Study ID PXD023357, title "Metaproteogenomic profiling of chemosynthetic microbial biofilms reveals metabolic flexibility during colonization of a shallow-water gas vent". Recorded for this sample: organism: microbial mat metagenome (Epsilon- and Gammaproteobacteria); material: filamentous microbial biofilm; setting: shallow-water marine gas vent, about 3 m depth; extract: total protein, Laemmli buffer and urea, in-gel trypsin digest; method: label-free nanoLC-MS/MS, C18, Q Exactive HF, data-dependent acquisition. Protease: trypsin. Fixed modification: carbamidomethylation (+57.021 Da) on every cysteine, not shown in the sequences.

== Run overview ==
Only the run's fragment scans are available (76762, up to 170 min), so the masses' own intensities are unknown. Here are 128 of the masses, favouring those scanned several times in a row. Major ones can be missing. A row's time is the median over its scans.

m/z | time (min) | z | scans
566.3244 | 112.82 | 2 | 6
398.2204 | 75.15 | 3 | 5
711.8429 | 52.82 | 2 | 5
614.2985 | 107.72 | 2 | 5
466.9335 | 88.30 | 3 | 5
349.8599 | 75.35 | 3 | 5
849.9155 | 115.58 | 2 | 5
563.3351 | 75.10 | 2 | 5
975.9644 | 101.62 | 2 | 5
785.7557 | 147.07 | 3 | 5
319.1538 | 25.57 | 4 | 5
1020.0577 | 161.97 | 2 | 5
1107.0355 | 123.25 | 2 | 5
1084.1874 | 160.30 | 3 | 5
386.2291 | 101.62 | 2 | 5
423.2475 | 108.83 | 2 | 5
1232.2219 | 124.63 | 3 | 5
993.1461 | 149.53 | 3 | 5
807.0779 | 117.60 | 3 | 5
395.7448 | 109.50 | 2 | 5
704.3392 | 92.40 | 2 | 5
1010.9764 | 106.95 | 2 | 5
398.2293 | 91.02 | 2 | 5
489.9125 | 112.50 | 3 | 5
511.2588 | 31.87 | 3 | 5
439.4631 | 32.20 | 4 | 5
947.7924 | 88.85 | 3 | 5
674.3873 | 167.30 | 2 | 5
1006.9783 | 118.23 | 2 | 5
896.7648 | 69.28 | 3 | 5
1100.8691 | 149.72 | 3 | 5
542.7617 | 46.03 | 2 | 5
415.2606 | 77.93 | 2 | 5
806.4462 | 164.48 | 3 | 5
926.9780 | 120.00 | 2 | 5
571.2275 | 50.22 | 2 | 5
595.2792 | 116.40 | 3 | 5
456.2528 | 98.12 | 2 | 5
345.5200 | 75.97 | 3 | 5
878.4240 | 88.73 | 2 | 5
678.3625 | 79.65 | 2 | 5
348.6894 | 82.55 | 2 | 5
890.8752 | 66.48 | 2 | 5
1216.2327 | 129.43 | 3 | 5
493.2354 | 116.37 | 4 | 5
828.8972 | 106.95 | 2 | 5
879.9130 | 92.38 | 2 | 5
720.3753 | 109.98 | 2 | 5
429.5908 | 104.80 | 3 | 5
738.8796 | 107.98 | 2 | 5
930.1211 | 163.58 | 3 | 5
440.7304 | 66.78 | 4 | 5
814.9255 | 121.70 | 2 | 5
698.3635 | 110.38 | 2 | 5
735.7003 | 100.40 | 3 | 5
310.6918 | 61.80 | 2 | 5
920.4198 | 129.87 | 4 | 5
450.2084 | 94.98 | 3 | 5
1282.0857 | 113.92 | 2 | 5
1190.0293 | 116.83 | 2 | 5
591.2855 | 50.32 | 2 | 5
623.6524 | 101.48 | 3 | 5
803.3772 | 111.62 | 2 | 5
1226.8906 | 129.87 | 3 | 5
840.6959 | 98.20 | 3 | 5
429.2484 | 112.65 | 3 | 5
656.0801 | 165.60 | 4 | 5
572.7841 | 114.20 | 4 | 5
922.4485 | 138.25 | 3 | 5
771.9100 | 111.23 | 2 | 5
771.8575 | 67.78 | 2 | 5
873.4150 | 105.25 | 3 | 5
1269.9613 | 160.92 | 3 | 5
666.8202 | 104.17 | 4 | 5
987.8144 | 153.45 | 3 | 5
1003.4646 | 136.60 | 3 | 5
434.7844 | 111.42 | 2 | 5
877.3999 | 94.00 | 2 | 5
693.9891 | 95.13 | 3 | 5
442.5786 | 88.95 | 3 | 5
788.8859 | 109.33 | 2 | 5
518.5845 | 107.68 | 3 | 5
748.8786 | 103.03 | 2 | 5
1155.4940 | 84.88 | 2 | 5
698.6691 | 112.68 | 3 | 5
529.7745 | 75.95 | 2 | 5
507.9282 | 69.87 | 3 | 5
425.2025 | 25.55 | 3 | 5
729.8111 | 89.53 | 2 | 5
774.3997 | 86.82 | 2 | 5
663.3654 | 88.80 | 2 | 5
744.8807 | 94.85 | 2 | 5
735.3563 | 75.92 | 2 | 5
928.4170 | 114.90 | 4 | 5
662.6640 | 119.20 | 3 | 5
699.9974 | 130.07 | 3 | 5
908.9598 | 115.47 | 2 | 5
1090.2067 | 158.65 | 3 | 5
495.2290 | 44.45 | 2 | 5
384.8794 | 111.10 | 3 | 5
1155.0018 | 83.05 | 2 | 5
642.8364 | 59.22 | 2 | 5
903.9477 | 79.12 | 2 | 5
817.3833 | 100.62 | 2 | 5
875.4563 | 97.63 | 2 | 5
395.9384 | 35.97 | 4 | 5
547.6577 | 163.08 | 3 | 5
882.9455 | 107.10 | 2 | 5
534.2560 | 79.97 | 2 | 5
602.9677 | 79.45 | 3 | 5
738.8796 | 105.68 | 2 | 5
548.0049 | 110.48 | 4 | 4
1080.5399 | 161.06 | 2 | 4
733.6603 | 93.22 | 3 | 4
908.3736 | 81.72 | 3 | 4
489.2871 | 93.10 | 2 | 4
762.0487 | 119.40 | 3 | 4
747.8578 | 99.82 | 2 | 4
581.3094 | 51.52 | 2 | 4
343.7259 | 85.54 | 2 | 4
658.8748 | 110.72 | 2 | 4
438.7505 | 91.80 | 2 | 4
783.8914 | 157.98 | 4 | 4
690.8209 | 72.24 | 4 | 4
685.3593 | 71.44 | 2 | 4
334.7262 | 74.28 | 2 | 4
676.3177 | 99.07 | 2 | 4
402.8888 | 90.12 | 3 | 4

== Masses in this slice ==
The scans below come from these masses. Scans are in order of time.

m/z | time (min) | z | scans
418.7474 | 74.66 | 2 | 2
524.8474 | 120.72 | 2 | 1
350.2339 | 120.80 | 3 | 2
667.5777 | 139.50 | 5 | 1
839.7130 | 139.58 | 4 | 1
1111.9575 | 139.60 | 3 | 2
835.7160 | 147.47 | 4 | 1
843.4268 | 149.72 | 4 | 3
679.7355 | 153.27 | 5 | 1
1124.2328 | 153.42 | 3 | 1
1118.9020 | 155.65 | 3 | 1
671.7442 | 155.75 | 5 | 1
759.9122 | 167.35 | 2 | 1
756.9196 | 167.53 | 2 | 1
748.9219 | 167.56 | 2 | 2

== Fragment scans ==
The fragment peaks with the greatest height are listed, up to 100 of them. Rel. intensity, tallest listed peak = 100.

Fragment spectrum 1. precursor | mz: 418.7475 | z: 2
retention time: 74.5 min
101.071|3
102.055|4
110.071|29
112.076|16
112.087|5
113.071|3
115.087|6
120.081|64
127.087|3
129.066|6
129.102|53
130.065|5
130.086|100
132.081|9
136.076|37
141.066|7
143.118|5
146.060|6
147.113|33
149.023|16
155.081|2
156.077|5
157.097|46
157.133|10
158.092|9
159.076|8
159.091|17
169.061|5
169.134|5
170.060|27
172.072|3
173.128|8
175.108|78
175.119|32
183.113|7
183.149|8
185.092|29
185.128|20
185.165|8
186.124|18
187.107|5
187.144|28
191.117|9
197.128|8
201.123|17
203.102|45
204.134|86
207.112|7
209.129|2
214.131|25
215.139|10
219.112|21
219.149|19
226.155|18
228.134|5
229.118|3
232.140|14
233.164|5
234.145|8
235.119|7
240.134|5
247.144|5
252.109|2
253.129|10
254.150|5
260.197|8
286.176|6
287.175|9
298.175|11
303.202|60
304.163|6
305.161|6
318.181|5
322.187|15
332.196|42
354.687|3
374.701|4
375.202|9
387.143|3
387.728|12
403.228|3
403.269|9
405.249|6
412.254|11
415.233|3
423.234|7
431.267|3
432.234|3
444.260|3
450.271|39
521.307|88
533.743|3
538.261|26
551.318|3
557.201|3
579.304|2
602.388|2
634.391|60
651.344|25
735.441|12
Peak labels: {"y1 +K": 147.113, "y2 +G": 204.134, "y3 +V": 303.202, "y4 +F": 450.271, "y5 +A": 521.307, "y6 +I": 634.391, "y7 +T": 735.441, "b2 +TT": 203.102, "y1-H2O": 129.102, "y1-NH3": 130.086, "y2-H2O": 186.124, "y2-NH3": 187.107, "y3-NH3": 286.176, "b2-H2O": 185.092, "b3-H2O": 298.175, "a2": 175.108, "VG internal": 157.097, "IA-CO internal": 157.133, "IA internal": 185.128, "TI-CO internal": 187.144, "AF-CO internal": 191.117, "TI-H2O internal": 197.128, "TI internal": 215.139, "AF internal": 219.112, "FV-CO internal": 219.149, "FV internal": 247.144, "FVG internal": 304.163, "AFV internal": 318.181, "IAF internal": 332.196, "AFVG internal": 375.202, "IAFV internal": 431.267, "imm. F": 120.081}
Top candidate: TTIAFVGK
Probability correct: 0.99

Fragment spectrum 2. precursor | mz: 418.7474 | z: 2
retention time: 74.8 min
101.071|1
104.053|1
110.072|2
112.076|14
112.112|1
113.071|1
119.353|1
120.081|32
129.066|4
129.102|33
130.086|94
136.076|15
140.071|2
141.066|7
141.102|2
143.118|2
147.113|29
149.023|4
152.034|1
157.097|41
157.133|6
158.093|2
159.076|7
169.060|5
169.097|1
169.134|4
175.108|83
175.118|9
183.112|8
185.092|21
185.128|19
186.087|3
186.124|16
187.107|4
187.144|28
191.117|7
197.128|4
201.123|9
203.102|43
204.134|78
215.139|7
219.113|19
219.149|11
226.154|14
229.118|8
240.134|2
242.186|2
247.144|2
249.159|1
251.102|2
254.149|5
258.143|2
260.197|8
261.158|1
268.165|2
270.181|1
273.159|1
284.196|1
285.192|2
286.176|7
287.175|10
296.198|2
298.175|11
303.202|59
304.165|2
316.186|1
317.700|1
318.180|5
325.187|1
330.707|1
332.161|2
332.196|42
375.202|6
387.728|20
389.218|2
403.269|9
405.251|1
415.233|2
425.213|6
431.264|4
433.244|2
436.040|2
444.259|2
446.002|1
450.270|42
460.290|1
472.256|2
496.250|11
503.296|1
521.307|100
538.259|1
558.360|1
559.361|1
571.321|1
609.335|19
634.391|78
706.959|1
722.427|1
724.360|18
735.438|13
Same precursor as scan 1 and at about the same time. Shared peaks include scan 1's b2, y1, y2, y3, y4, y5, y6 and y7.
Peak labels: {"y1 +K": 147.113, "y2 +G": 204.134, "y3 +V": 303.202, "y4 +F": 450.270, "y5 +A": 521.307, "y5++": 261.158, "y6 +I": 634.391, "y6++": 317.700, "y7 +T": 735.438, "b2 +TT": 203.102, "b3 +I": 316.186, "y1-H2O": 129.102, "y1-NH3": 130.086, "y2-H2O": 186.124, "y2-NH3": 187.107, "y3-H2O": 285.192, "y3-NH3": 286.176, "y4-NH3": 433.244, "b2-H2O": 185.092, "b3-H2O": 298.175, "a2": 175.108, "VG internal": 157.097, "IA-CO internal": 157.133, "IA internal": 185.128, "TI-CO internal": 187.144, "AF-CO internal": 191.117, "TI-H2O internal": 197.128, "TI internal": 215.139, "AF internal": 219.113, "FV-CO internal": 219.149, "FV internal": 247.144, "FVG internal": 304.165, "AFV internal": 318.180, "IAF internal": 332.196, "AFVG internal": 375.202, "IAFV internal": 431.264, "imm. F": 120.081}
Top candidate: TTIAFVGK
Probability correct: 0.99

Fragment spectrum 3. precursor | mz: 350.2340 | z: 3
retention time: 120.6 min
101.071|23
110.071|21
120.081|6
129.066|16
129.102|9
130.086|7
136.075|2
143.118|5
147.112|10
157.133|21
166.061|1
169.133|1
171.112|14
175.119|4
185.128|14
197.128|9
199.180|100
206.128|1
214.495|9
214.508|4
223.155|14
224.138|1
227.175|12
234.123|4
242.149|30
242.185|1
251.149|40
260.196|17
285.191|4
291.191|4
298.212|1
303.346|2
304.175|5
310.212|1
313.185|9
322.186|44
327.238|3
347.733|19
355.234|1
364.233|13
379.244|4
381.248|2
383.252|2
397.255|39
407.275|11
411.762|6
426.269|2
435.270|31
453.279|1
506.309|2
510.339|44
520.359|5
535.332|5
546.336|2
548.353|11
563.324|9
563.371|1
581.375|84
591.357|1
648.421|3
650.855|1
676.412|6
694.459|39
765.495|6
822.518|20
Peak labels: {"y1 +K": 147.112, "y2 +L": 260.196, "y3 +H": 397.255, "y4 +I": 510.339, "y5 +A": 581.375, "y5++": 291.191, "y6 +L": 694.459, "y6++": 347.733, "y7 +A": 765.495, "y7++": 383.252, "y8 +G": 822.518, "y8++": 411.762, "b2 +LI": 227.175, "b4 +GA": 355.234, "y1-H2O": 129.102, "y1-NH3": 130.086, "y2-H2O": 242.185, "y3-H2O": 379.244, "a2": 199.180, "a4": 327.238, "GA-CO internal": 101.071, "GA internal": 129.066, "IG-CO internal": 143.118, "AL-CO internal": 157.133, "IG internal": 171.112, "AL internal": 185.128, "IH-CO internal": 223.155, "IGA internal": 242.149, "IH internal": 251.149, "LAI internal": 298.212, "GALA internal": 313.185, "AIH internal": 322.186, "IHL internal": 364.233, "LAIH internal": 435.270, "imm. H": 110.071}
Top candidate: LIGALAIHLK
Probability correct: 0.99

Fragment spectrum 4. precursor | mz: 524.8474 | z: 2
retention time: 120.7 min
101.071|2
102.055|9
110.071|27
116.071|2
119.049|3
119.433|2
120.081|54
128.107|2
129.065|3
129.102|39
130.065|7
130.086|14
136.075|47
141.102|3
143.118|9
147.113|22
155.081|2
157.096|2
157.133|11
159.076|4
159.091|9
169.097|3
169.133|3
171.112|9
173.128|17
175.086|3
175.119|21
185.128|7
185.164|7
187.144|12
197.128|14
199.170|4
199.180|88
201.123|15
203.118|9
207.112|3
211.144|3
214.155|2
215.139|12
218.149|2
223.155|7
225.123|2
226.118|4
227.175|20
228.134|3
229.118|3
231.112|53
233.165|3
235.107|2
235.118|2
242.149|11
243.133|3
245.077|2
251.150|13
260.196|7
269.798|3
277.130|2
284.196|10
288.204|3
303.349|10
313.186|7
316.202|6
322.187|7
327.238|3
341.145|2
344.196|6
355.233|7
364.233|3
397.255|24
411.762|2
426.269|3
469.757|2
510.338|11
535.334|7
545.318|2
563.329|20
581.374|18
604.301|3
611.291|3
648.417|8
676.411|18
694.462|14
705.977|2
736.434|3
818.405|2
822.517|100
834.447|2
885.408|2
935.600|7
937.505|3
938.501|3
The same neutral mass as scan 3, in a different charge state and at about the same time. Shared peaks include that scan's y1, y2, y3, y4, y5, y6, y8 and y8++.
Peak labels: {"y1 +K": 147.113, "y2 +L": 260.196, "y3 +H": 397.255, "y4 +I": 510.338, "y5 +A": 581.374, "y6 +L": 694.462, "y8 +GA": 822.517, "y8++": 411.762, "y9 +I": 935.600, "b2 +LI": 227.175, "b3 +G": 284.196, "b4 +A": 355.233, "y1-H2O": 129.102, "y1-NH3": 130.086, "a2": 199.180, "a4": 327.238, "IGA internal": 242.149, "GALA internal": 313.186, "AIH internal": 322.187, "IHL internal": 364.233, "imm. H": 110.071}
Top candidate: LIGALAIHLK
Probability correct: 0.99

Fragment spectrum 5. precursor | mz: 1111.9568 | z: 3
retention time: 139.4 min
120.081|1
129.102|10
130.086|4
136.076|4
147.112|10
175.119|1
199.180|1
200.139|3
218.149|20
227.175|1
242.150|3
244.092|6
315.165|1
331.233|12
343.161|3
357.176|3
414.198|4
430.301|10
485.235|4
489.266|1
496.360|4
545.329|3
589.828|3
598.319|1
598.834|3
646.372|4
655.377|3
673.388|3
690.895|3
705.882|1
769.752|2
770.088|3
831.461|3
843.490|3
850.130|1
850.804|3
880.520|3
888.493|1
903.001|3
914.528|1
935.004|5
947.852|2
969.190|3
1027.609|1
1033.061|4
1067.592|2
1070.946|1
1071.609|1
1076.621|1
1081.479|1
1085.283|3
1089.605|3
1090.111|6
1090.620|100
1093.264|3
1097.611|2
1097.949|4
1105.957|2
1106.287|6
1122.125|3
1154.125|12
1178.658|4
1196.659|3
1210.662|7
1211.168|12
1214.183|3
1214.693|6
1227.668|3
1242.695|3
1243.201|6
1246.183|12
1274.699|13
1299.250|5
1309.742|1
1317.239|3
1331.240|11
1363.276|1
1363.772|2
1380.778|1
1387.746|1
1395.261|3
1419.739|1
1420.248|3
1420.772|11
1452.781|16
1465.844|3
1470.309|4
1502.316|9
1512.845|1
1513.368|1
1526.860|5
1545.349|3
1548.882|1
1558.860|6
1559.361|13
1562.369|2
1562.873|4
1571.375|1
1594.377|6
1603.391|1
Peak labels: {"y1 +K": 147.112, "y2 +A": 218.149, "y3 +I": 331.233, "y4 +V": 430.301, "y5 +D": 545.329, "y6 +Q": 673.388, "y8 +GI": 843.490, "y9 +A": 914.528, "y10 +L": 1027.609, "y14": 1465.844, "y25++": 1227.668, "y29++": 1419.739, "b2 +II": 227.175, "b4 +LR": 496.360, "b8": 880.520, "b12": 1196.659, "b12++": 598.834, "b13 +I": 1309.742, "b13++": 655.377, "b14 +A": 1380.778, "b14++": 690.895, "b19++": 935.004, "b21++ +PV": 1033.061, "b22++ +L": 1089.605, "b23++ +E": 1154.125, "b24++ +L": 1210.662, "b25++ +A": 1246.183, "b26++ +G": 1274.699, "b27++ +I": 1331.240, "b28++ +Q": 1395.261, "b29++ +D": 1452.781, "b30++ +V": 1502.316, "b31++ +I": 1558.860, "b32++ +A": 1594.377, "y1-H2O": 129.102, "y1-NH3": 130.086, "y2-H2O": 200.139, "y29-CH4SO++": 1387.746, "y31-H2O++": 1545.349, "b12-H2O": 1178.658, "b12-H2O++": 589.828, "b13-H2O++": 646.372, "b15-NH3": 1420.772, "a2": 199.180, "p-CH4SO+++": 1090.620, "p-H2O+++": 1105.957, "p-NH3+++": 1106.287, "IQ internal": 242.150, "QD internal": 244.092, "QDV internal": 343.161, "IQD internal": 357.176, "GIQD internal": 414.198, "b22++ 13C": 1090.111, "b24++ 13C": 1211.168, "y29++ 13C": 1420.248, "b31++ 13C": 1559.361}
Top candidate: IILRPASEGTGTIAGGAM[+15.9949]RPVLELAGIQDVIAK
Probability correct: 0.99

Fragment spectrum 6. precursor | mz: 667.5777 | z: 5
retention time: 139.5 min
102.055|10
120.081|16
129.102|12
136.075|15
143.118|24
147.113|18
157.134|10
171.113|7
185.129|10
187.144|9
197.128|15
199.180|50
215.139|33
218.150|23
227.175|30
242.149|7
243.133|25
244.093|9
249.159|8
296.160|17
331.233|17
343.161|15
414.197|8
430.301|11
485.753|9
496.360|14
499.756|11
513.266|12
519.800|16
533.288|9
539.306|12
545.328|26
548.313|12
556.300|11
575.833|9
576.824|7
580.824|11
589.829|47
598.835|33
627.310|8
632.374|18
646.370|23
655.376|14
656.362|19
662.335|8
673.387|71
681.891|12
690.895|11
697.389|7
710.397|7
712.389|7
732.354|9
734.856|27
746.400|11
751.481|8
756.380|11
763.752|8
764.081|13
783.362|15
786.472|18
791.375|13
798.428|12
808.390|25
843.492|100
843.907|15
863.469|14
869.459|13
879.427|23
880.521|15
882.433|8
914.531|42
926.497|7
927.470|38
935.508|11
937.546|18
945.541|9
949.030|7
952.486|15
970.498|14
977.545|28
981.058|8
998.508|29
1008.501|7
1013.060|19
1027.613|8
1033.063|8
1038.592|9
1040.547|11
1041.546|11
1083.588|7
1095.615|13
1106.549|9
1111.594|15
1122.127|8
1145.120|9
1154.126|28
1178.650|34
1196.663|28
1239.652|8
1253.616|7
Same neutral mass as scan 5, at another charge and at about the same time. The peaks in common include scan 5's y2, y3, y4, y5, y6, y8, y9 and y10.
Peak labels: {"y1 +K": 147.113, "y2 +A": 218.150, "y3 +I": 331.233, "y4 +V": 430.301, "y5 +D": 545.328, "y6 +Q": 673.387, "y7 +I": 786.472, "y8 +G": 843.492, "y9 +A": 914.531, "y10 +L": 1027.613, "y18++": 949.030, "y19++ +G": 977.545, "y20++ +A": 1013.060, "b2 +II": 227.175, "b4 +LR": 496.360, "b7 +PAS": 751.481, "b8 +E": 880.521, "b9 +G": 937.546, "b10 +T": 1038.592, "b10++": 519.800, "b11 +G": 1095.615, "b11++": 548.313, "b12 +T": 1196.663, "b12++": 598.835, "b13++ +I": 655.376, "b14++ +A": 690.895, "b21++": 1033.063, "b23++ +LE": 1154.126, "y1-H2O": 129.102, "y6-NH3": 656.362, "y19-CH4SO++": 945.541, "y20-CH4SO++": 981.058, "b11-H2O++": 539.306, "b12-H2O": 1178.650, "b12-H2O++": 589.829, "b13-H2O++": 646.370, "b14-H2O++": 681.891, "b15-H2O++": 710.397, "b19-NH3++": 926.497, "b23-H2O++": 1145.120, "a2": 199.180, "GI-CO internal": 143.118, "IA-CO internal": 157.134, "GI internal": 171.113, "IA internal": 185.129, "TI-CO internal": 187.144, "PV internal": 197.128, "TI internal": 215.139, "IQ internal": 242.149, "LE internal": 243.133, "QD internal": 244.093, "QDV internal": 343.161, "GIQD internal": 414.197, "imm. E": 102.055}
Top candidate: IILRPASEGTGTIAGGAM[+15.9949]RPVLELAGIQDVIAK
Probability correct: 0.99

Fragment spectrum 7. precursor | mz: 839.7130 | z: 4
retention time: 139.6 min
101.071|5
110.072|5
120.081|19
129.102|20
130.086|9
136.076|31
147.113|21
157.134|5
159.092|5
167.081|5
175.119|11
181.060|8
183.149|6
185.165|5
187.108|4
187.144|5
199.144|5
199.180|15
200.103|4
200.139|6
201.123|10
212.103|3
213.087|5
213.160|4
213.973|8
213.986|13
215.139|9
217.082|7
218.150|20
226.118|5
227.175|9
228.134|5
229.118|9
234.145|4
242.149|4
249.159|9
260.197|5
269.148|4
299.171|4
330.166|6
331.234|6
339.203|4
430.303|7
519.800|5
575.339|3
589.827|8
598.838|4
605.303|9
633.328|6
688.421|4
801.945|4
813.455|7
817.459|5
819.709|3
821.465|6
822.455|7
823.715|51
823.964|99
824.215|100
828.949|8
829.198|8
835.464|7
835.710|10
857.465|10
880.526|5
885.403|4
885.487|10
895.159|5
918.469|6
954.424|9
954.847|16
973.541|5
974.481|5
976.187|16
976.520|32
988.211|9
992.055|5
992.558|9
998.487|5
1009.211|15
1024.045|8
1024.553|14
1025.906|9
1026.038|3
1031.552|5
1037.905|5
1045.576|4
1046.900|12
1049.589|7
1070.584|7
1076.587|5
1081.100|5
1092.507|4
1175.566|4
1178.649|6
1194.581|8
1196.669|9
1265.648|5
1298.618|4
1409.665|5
Peak labels: nothing assigned
Top candidate: unassigned

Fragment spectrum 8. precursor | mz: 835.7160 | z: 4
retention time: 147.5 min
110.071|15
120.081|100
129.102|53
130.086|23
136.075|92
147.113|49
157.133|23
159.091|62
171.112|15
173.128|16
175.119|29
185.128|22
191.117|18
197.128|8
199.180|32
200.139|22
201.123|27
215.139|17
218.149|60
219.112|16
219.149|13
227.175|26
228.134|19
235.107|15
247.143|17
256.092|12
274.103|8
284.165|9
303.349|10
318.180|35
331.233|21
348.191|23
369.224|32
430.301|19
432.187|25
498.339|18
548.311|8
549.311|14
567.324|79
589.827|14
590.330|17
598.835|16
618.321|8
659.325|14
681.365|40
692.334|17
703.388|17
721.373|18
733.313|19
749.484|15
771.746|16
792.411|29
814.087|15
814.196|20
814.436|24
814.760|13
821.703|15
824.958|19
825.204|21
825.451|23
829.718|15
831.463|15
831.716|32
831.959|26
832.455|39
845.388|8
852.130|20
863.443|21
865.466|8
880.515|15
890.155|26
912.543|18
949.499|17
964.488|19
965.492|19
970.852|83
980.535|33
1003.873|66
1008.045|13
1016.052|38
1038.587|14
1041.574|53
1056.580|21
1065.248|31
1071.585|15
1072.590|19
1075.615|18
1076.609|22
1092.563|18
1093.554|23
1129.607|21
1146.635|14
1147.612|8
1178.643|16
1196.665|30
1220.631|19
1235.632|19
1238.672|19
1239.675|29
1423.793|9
Peak labels: {"y1 +K": 147.113, "y2 +A": 218.149, "y3 +I": 331.233, "y4 +V": 430.301, "y6++ +QD[+21.9819]": 348.191, "y8 +GI": 865.466, "y11 +ELA": 1178.643, "y11++": 589.827, "y19++": 980.535, "y20++ +A": 1016.052, "y21++ +I": 1072.590, "b2 +II": 227.175, "b8": 880.515, "b10 +GT": 1038.587, "b11++ +G": 548.311, "b12 +T": 1196.665, "b12++": 598.835, "b29+++": 970.852, "b30+++ +V": 1003.873, "b31+++ +I": 1041.574, "b32+++ +A": 1065.248, "y1-H2O": 129.102, "y1-NH3": 130.086, "y2-H2O": 200.139, "y2-NH3": 201.123, "a2": 199.180, "p-NH3++++": 831.463, "SEG-H2O internal": 256.092, "SEG internal": 274.103, "y11++ 13C": 590.330, "p-NH3++++ 13C": 831.716}
Top candidate: IILRPASEGTGTIAGGAMRPVLELAGIQDVIAK with a sodium ion in place of a proton (+21.982 Da) (unlocalised)
Probability correct: 0.40

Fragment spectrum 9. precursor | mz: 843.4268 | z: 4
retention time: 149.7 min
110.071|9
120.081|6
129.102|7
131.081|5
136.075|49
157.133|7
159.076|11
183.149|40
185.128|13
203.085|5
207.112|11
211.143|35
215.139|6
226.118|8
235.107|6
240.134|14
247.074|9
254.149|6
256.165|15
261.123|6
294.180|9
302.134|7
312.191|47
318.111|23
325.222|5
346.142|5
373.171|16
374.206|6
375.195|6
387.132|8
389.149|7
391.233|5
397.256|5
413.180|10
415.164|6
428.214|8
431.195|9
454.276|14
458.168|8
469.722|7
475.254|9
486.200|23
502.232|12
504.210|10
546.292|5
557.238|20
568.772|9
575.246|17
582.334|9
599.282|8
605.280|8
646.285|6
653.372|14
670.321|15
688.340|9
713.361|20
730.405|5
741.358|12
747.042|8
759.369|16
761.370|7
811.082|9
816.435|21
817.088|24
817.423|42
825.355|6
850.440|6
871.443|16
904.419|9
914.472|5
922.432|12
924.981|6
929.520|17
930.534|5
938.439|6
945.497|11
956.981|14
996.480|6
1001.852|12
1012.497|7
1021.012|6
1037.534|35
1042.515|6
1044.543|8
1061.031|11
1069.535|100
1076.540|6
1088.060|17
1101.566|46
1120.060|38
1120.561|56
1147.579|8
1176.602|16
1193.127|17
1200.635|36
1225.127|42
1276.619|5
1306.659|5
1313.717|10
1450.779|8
Peak labels: {"y3 +HIK": 397.256, "y4 +G": 454.276, "y5 +Q": 582.334, "y6 +A": 653.372, "y7 +Y": 816.435, "y8 +I": 929.520, "y9 +D": 1044.543, "y10 +G": 1101.566, "y11 +V": 1200.635, "y12 +L": 1313.717, "y13 +H": 1450.779, "y17++": 956.981, "y18++ +Q": 1021.012, "y19++ +P": 1069.535, "y19+++": 713.361, "y20++ +T": 1120.060, "y20+++": 747.042, "y21++ +I": 1176.602, "y22++ +P": 1225.127, "y22+++": 817.088, "y23++ +Y": 1306.659, "y23+++": 871.443, "b2 +AS": 159.076, "b4 +VD": 373.171, "b5 +M": 504.210, "b6 +A": 575.246, "b8 +IA": 759.369, "b9 +Y": 922.432, "y1-H2O": 129.102, "y17-CH4SO++": 924.981, "y18-NH3++": 1012.497, "y19-CH4SO++": 1037.534, "y19-NH3++": 1061.031, "y20-CH4SO++": 1088.060, "y22-CH4SO++": 1193.127, "b3-H2O": 240.134, "b5-H2O": 486.200, "b6-H2O": 557.238, "b7-H2O": 670.321, "b8-H2O": 741.358, "b9-H2O": 904.419, "a2": 131.081, "AI-CO internal": 157.133, "PI-CO internal": 183.149, "AI internal": 185.128, "MA internal": 203.085, "AY-CO internal": 207.112, "PI internal": 211.143, "IT internal": 215.139, "PQ internal": 226.118, "AY internal": 235.107, "DM internal": 247.074, "AIA internal": 256.165, "YP internal": 261.123, "PIT-H2O internal": 294.180, "SVD internal": 302.134, "PIT internal": 312.191, "DMA internal": 318.111, "VDM internal": 346.142, "YPI internal": 374.206, "DMAI internal": 431.195, "YPIT internal": 475.254, "imm. H": 110.071, "imm. Y": 136.075, "y22+++ 13C": 817.423, "y20++ 13C": 1120.561}
Top candidate: ASVDMAIAYPITPQSEVM[+15.9949]HLVGDIYAQGHIK
Probability correct: 0.99

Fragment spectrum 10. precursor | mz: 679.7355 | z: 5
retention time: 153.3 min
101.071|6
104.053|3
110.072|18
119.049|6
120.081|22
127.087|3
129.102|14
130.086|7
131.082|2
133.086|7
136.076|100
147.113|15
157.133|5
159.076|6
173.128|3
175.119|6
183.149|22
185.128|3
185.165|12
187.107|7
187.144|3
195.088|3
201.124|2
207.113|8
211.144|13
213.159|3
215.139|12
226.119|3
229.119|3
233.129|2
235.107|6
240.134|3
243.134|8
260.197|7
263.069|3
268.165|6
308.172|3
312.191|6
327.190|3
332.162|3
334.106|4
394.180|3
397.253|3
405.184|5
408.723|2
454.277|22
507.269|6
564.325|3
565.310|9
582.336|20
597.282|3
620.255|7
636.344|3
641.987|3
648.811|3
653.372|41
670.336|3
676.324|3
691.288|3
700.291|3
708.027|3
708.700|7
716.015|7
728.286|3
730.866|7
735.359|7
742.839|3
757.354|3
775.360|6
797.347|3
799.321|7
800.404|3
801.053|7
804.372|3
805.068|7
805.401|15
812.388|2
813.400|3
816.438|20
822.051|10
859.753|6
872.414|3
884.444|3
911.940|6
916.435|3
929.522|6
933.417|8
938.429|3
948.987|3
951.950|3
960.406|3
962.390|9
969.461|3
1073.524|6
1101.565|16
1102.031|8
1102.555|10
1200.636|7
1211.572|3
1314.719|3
Compared with scan 9, this peptide measures about 23.96 Da heavier. Recurring here: that scan's y3, y4, y5, y6, y7, y8, y10 and y11.
Peak labels: {"y1 +K": 147.113, "y2 +I": 260.197, "y3 +H": 397.253, "y4 +G": 454.277, "y5 +Q": 582.336, "y6 +A": 653.372, "y6++": 327.190, "y7 +Y": 816.438, "y7++": 408.723, "y8 +I": 929.522, "y10 +GD": 1101.565, "y11 +V": 1200.636, "y17++": 948.987, "y19+++ +PQ": 708.027, "b2 +AS": 159.076, "b7": 728.286, "b8 +A": 799.321, "b9 +Y": 962.390, "y1-H2O": 129.102, "y1-NH3": 130.086, "y5-NH3": 565.310, "y6-NH3": 636.344, "b3-H2O": 240.134, "a2": 131.082, "a7": 700.291, "p-NH3^5": 676.324, "AI-CO internal": 157.133, "PI-CO internal": 183.149, "AI internal": 185.128, "LV-CO internal": 185.165, "SV internal": 187.107, "IT-CO internal": 187.144, "GH internal": 195.088, "EV-CO internal": 201.124, "AY-CO internal": 207.113, "PI internal": 211.144, "LV internal": 213.159, "IT internal": 215.139, "PQ internal": 226.119, "EV internal": 229.119, "AY internal": 235.107, "GHI internal": 308.172, "PIT internal": 312.191, "M[+15.9949]AI internal": 332.162, "AQGH internal": 394.180, "imm. Q": 101.071, "imm. M": 104.053, "imm. H": 110.072, "imm. Y": 136.076}
Top candidate: ASVDM[+15.9949]AIAYPITPQSEVMHLVGDIYAQGHIK and an aluminium ion in place of three protons (+23.958 Da), position not fixed by the fragments
Probability correct: 0.90

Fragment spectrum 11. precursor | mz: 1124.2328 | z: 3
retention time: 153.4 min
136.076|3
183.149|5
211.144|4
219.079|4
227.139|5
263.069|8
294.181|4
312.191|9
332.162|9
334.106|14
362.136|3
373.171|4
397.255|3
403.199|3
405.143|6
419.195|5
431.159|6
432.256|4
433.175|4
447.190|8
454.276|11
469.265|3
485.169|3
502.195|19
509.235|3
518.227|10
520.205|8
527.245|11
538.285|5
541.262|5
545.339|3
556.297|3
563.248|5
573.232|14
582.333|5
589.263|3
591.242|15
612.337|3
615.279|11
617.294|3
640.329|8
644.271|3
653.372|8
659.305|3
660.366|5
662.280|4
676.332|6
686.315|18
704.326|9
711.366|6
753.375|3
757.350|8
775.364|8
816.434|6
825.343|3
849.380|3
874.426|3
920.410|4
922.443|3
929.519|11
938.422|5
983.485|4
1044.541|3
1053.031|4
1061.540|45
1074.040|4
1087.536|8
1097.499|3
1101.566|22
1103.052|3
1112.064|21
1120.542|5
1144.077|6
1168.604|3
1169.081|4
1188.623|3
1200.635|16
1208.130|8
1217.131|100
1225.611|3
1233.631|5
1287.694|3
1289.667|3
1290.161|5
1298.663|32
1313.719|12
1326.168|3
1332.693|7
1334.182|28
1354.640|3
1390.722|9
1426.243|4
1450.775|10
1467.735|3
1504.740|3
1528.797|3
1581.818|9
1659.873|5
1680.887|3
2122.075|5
Same neutral mass as scan 9, in a different charge state, but 4 min later. A modification may sit on another residue here, which would move the fragments between the two sites. The peaks in common include that scan's y6, y7, y8, y9, y10, y11, y12 and y13.
Peak labels: {"y3 +HIK": 397.255, "y4 +G": 454.276, "y5 +Q": 582.333, "y6 +A": 653.372, "y7 +Y": 816.434, "y8 +I": 929.519, "y9 +D": 1044.541, "y10 +G": 1101.566, "y11 +V": 1200.635, "y12 +L": 1313.719, "y13 +H": 1450.775, "y14 +M": 1581.818, "y15 +V": 1680.887, "y19": 2122.075, "y19++": 1061.540, "y20++ +T": 1112.064, "y21++ +I": 1168.604, "y22++ +P": 1217.131, "y23++ +Y": 1298.663, "y24++ +A": 1334.182, "y25++ +I": 1390.722, "y26++ +A": 1426.243, "b4": 373.171, "b5 +M[+15.9949]": 520.205, "b6 +A": 591.242, "b7 +I": 704.326, "b8 +A": 775.364, "b9 +Y": 938.422, "y19-NH3++": 1053.031, "y20-H2O++": 1103.052, "y22-H2O++": 1208.130, "y23-H2O++": 1289.667, "b5-H2O": 502.195, "b6-CH4SO": 527.245, "b6-H2O": 573.232, "b7-CH4SO": 640.329, "b7-H2O": 686.315, "b8-CH4SO": 711.366, "b8-H2O": 757.350, "b9-CH4SO": 874.426, "b9-H2O": 920.410, "a6": 563.248, "a7": 676.332, "PI-CO internal": 183.149, "PI internal": 211.144, "M[+15.9949]A internal": 219.079, "DM[+15.9949] internal": 263.069, "PIT-H2O internal": 294.181, "PIT internal": 312.191, "M[+15.9949]AI internal": 332.162, "DM[+15.9949]A internal": 334.106, "VDM[+15.9949] internal": 362.136, "M[+15.9949]AIA internal": 403.199, "VDM[+15.9949]A internal": 433.175, "DM[+15.9949]AI internal": 447.190, "PQSEV internal": 541.262, "imm. Y": 136.076, "y23-H2O++ 13C": 1290.161}
Top candidate: ASVDM[+15.9949]AIAYPITPQSEVMHLVGDIYAQGHIK
Probability correct: 0.99

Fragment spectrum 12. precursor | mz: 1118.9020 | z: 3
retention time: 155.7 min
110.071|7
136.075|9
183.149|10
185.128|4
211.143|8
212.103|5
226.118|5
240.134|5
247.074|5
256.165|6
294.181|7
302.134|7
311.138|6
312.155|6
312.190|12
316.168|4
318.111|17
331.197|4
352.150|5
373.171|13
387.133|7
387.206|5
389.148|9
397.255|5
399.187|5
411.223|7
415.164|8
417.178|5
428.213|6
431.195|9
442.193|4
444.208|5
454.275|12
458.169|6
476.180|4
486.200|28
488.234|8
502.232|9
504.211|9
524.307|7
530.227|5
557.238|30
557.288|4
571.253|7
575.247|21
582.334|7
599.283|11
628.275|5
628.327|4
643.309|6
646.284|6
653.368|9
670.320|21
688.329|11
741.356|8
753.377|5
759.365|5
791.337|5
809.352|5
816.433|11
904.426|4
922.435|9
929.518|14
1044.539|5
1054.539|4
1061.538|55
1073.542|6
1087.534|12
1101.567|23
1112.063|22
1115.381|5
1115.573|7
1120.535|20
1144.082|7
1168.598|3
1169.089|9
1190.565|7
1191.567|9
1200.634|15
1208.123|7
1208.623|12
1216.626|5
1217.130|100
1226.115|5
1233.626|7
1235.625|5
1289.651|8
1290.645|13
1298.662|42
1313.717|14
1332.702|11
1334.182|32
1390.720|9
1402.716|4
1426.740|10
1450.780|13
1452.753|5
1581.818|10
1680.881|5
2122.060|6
Relative to scan 11, this peptide measures about 15.99 Da lighter. Shared peaks include that scan's y19, y19++, y20++, y21++, y22++, y23++, y24++ and y25++. Moved by the same mass: scan 11's b5 to 504.211, b6 to 575.247, b7 to 688.329, b8 to 759.365, b9 to 922.435.
Peak labels: {"y3 +HIK": 397.255, "y4 +G": 454.275, "y5 +Q": 582.334, "y6 +A": 653.368, "y7 +Y": 816.433, "y8 +I": 929.518, "y9 +D": 1044.539, "y10 +G": 1101.567, "y11 +V": 1200.634, "y12 +L": 1313.717, "y13 +H": 1450.780, "y14 +M": 1581.818, "y15 +V": 1680.881, "y19": 2122.060, "y19++": 1061.538, "y20++ +T": 1112.063, "y21++ +I": 1168.598, "y22++ +P": 1217.130, "y23++ +Y": 1298.662, "y24++ +A": 1334.182, "y25++ +I": 1390.720, "b4": 373.171, "b5 +M": 504.211, "b6 +A": 575.247, "b7 +I": 688.329, "b8 +A": 759.365, "b9 +Y": 922.435, "y22-H2O++": 1208.123, "y22-NH3++": 1208.623, "y23-H2O++": 1289.651, "b3-H2O": 240.134, "b5-H2O": 486.200, "b6-H2O": 557.238, "b7-H2O": 670.320, "b8-H2O": 741.356, "b9-H2O": 904.426, "PI-CO internal": 183.149, "AI internal": 185.128, "PI internal": 211.143, "PQ internal": 226.118, "DM internal": 247.074, "AIA internal": 256.165, "PIT-H2O internal": 294.181, "SVD internal": 302.134, "PIT internal": 312.190, "MAI internal": 316.168, "DMA internal": 318.111, "MAIA internal": 387.206, "VDMA internal": 417.178, "DMAI internal": 431.195, "PQSE internal": 442.193, "QSEV internal": 444.208, "imm. H": 110.071, "imm. Y": 136.075}
Top candidate: ASVDMAIAYPITPQSEVMHLVGDIYAQGHIK
Probability correct: 0.99

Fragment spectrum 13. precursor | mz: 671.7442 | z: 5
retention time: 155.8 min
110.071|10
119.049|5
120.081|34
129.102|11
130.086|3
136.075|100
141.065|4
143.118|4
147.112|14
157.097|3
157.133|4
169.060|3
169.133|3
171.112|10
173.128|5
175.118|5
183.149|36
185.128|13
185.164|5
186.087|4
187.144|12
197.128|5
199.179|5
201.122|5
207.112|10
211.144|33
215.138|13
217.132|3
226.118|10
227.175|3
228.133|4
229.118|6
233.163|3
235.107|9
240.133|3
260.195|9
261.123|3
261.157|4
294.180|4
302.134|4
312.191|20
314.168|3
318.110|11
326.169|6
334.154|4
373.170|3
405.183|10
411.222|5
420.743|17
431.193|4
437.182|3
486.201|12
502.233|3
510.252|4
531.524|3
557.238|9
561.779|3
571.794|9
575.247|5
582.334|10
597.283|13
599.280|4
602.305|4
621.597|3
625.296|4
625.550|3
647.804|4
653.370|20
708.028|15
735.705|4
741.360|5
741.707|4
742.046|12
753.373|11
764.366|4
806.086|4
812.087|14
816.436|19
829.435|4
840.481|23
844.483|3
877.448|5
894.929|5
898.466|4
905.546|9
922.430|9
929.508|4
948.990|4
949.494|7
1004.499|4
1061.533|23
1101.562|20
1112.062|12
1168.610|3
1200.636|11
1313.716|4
Same neutral mass as scan 12, at another charge and at about the same time. Shared peaks include scan 12's y7, y8, y10, y11, y12, y19++, y20++ and y21++.
Peak labels: {"y1 +K": 147.112, "y2 +I": 260.195, "y5 +QGH": 582.334, "y6 +A": 653.370, "y7 +Y": 816.436, "y8 +I": 929.508, "y10 +GD": 1101.562, "y11 +V": 1200.636, "y12 +L": 1313.716, "y17++": 948.990, "y19++ +PQ": 1061.533, "y19+++": 708.028, "y20++ +T": 1112.062, "y20+++": 741.707, "y21++ +I": 1168.610, "b4": 373.170, "b6 +MA": 575.247, "b9 +IAY": 922.430, "y1-H2O": 129.102, "y1-NH3": 130.086, "y18-NH3++": 1004.499, "b2-H2O": 141.065, "b3-H2O": 240.133, "b5-H2O": 486.201, "b6-H2O": 557.238, "b8-H2O": 741.360, "PIT-H2O internal": 294.180, "SVD internal": 302.134, "PIT internal": 312.191, "DMA internal": 318.110, "DMAI internal": 431.193, "imm. H": 110.071, "imm. Y": 136.075, "y17++ 13C": 949.494}
Top candidate: ASVDMAIAYPITPQSEVMHLVGDIYAQGHIK
Probability correct: 0.99

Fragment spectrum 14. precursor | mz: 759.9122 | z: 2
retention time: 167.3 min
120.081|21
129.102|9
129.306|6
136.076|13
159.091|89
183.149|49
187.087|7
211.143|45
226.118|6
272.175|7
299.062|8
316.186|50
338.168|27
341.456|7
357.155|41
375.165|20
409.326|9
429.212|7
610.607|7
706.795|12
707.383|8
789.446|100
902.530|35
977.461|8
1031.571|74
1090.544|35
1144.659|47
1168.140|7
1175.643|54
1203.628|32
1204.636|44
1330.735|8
Peak labels: nothing assigned
Top candidate: not identified

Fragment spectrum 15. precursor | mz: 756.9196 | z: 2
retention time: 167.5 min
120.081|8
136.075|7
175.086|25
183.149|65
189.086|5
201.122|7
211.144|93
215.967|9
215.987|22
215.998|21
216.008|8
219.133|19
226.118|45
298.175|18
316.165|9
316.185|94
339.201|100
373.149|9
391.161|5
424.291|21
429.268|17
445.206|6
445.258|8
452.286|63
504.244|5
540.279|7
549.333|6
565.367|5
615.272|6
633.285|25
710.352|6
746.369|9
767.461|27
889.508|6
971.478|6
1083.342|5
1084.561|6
Peak labels: {"y2 +LS": 219.133, "y3 +P": 316.185, "y4 +L": 429.268, "y7 +PQL": 767.461, "b2 +ST": 189.086, "b3 +W[+15.9949]": 391.161, "b4 +L": 504.244, "b5 +E": 633.285, "b6 +I": 746.369, "b8 +PQ": 971.478, "b9 +L": 1084.561, "y2-H2O": 201.122, "y3-H2O": 298.175, "b3-H2O": 373.149, "b5-H2O": 615.272, "IPQ internal": 339.201, "W[+15.9949]LE internal": 445.206, "IPQL internal": 452.286, "PQLLP internal": 549.333}
Top candidate: STW[+15.9949]LEIPQLLPLS
Probability correct: 0.90

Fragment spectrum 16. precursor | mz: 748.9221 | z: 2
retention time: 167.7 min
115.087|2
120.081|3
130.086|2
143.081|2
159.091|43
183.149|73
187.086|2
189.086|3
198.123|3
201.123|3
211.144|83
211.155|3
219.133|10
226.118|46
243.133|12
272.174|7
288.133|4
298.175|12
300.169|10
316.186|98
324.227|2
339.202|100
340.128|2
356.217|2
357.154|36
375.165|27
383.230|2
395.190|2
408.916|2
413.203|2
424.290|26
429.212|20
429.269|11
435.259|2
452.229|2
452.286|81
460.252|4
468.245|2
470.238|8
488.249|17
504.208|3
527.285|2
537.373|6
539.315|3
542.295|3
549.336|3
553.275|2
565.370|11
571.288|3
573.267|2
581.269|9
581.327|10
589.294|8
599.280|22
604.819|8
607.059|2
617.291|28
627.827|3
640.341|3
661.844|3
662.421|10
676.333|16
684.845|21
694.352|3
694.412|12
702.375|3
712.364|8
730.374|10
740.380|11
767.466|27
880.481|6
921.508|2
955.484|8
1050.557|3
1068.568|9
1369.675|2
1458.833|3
Relative to scan 15, this peptide measures about 15.99 Da lighter. Recurring here: that scan's b2, y2, y3, y4 and y7. Shifted by that mass: that scan's b3 to 375.165, b4 to 488.249, b5 to 617.291, b6 to 730.374, b8 to 955.484.
Peak labels: {"y2 +LS": 219.133, "y3 +P": 316.186, "y4 +L": 429.269, "y7 +PQL": 767.466, "b2 +ST": 189.086, "b3 +W": 375.165, "b4 +L": 488.249, "b5 +E": 617.291, "b6 +I": 730.374, "b8 +PQ": 955.484, "b9 +L": 1068.568, "y2-H2O": 201.123, "y3-H2O": 298.175, "b3-H2O": 357.154, "b4-H2O": 470.238, "b5-H2O": 599.280, "b6-H2O": 712.364, "b9-H2O": 1050.557, "a4": 460.252, "a5": 589.294, "a6": 702.375, "LLP internal": 324.227, "IPQ internal": 339.202, "LEI internal": 356.217, "WLE internal": 429.212, "IPQL internal": 452.286, "EIPQ internal": 468.245, "WLEI internal": 542.295, "PQLLP internal": 549.336, "PQLLPL internal": 662.421, "imm. W": 159.091}
Top candidate: STWLEIPQLLPLS
Probability correct: 0.99

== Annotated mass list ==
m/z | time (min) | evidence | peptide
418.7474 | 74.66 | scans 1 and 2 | TTIAFVGK
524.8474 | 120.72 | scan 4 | LIGALAIHLK
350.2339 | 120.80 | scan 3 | LIGALAIHLK
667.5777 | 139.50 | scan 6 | IILRPASEGTGTIAGGAM[+15.9949]RPVLELAGIQDVIAK
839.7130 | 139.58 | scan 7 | no label
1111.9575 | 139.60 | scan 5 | IILRPASEGTGTIAGGAM[+15.9949]RPVLELAGIQDVIAK
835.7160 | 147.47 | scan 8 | IILRPASEGTGTIAGGAMRPVLELAGIQDVIAK with a sodium ion in place of a proton (+21.982 Da) (unlocalised) (only a guess)
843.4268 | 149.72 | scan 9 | ASVDMAIAYPITPQSEVM[+15.9949]HLVGDIYAQGHIK
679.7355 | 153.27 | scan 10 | ASVDM[+15.9949]AIAYPITPQSEVMHLVGDIYAQGHIK with an aluminium ion in place of three protons (+23.958 Da); the site is not settled
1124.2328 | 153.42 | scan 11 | ASVDM[+15.9949]AIAYPITPQSEVMHLVGDIYAQGHIK
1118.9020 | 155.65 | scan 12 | ASVDMAIAYPITPQSEVMHLVGDIYAQGHIK
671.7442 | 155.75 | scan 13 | ASVDMAIAYPITPQSEVMHLVGDIYAQGHIK
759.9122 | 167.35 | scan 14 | no label
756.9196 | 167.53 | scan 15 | STW[+15.9949]LEIPQLLPLS
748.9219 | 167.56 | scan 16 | STWLEIPQLLPLS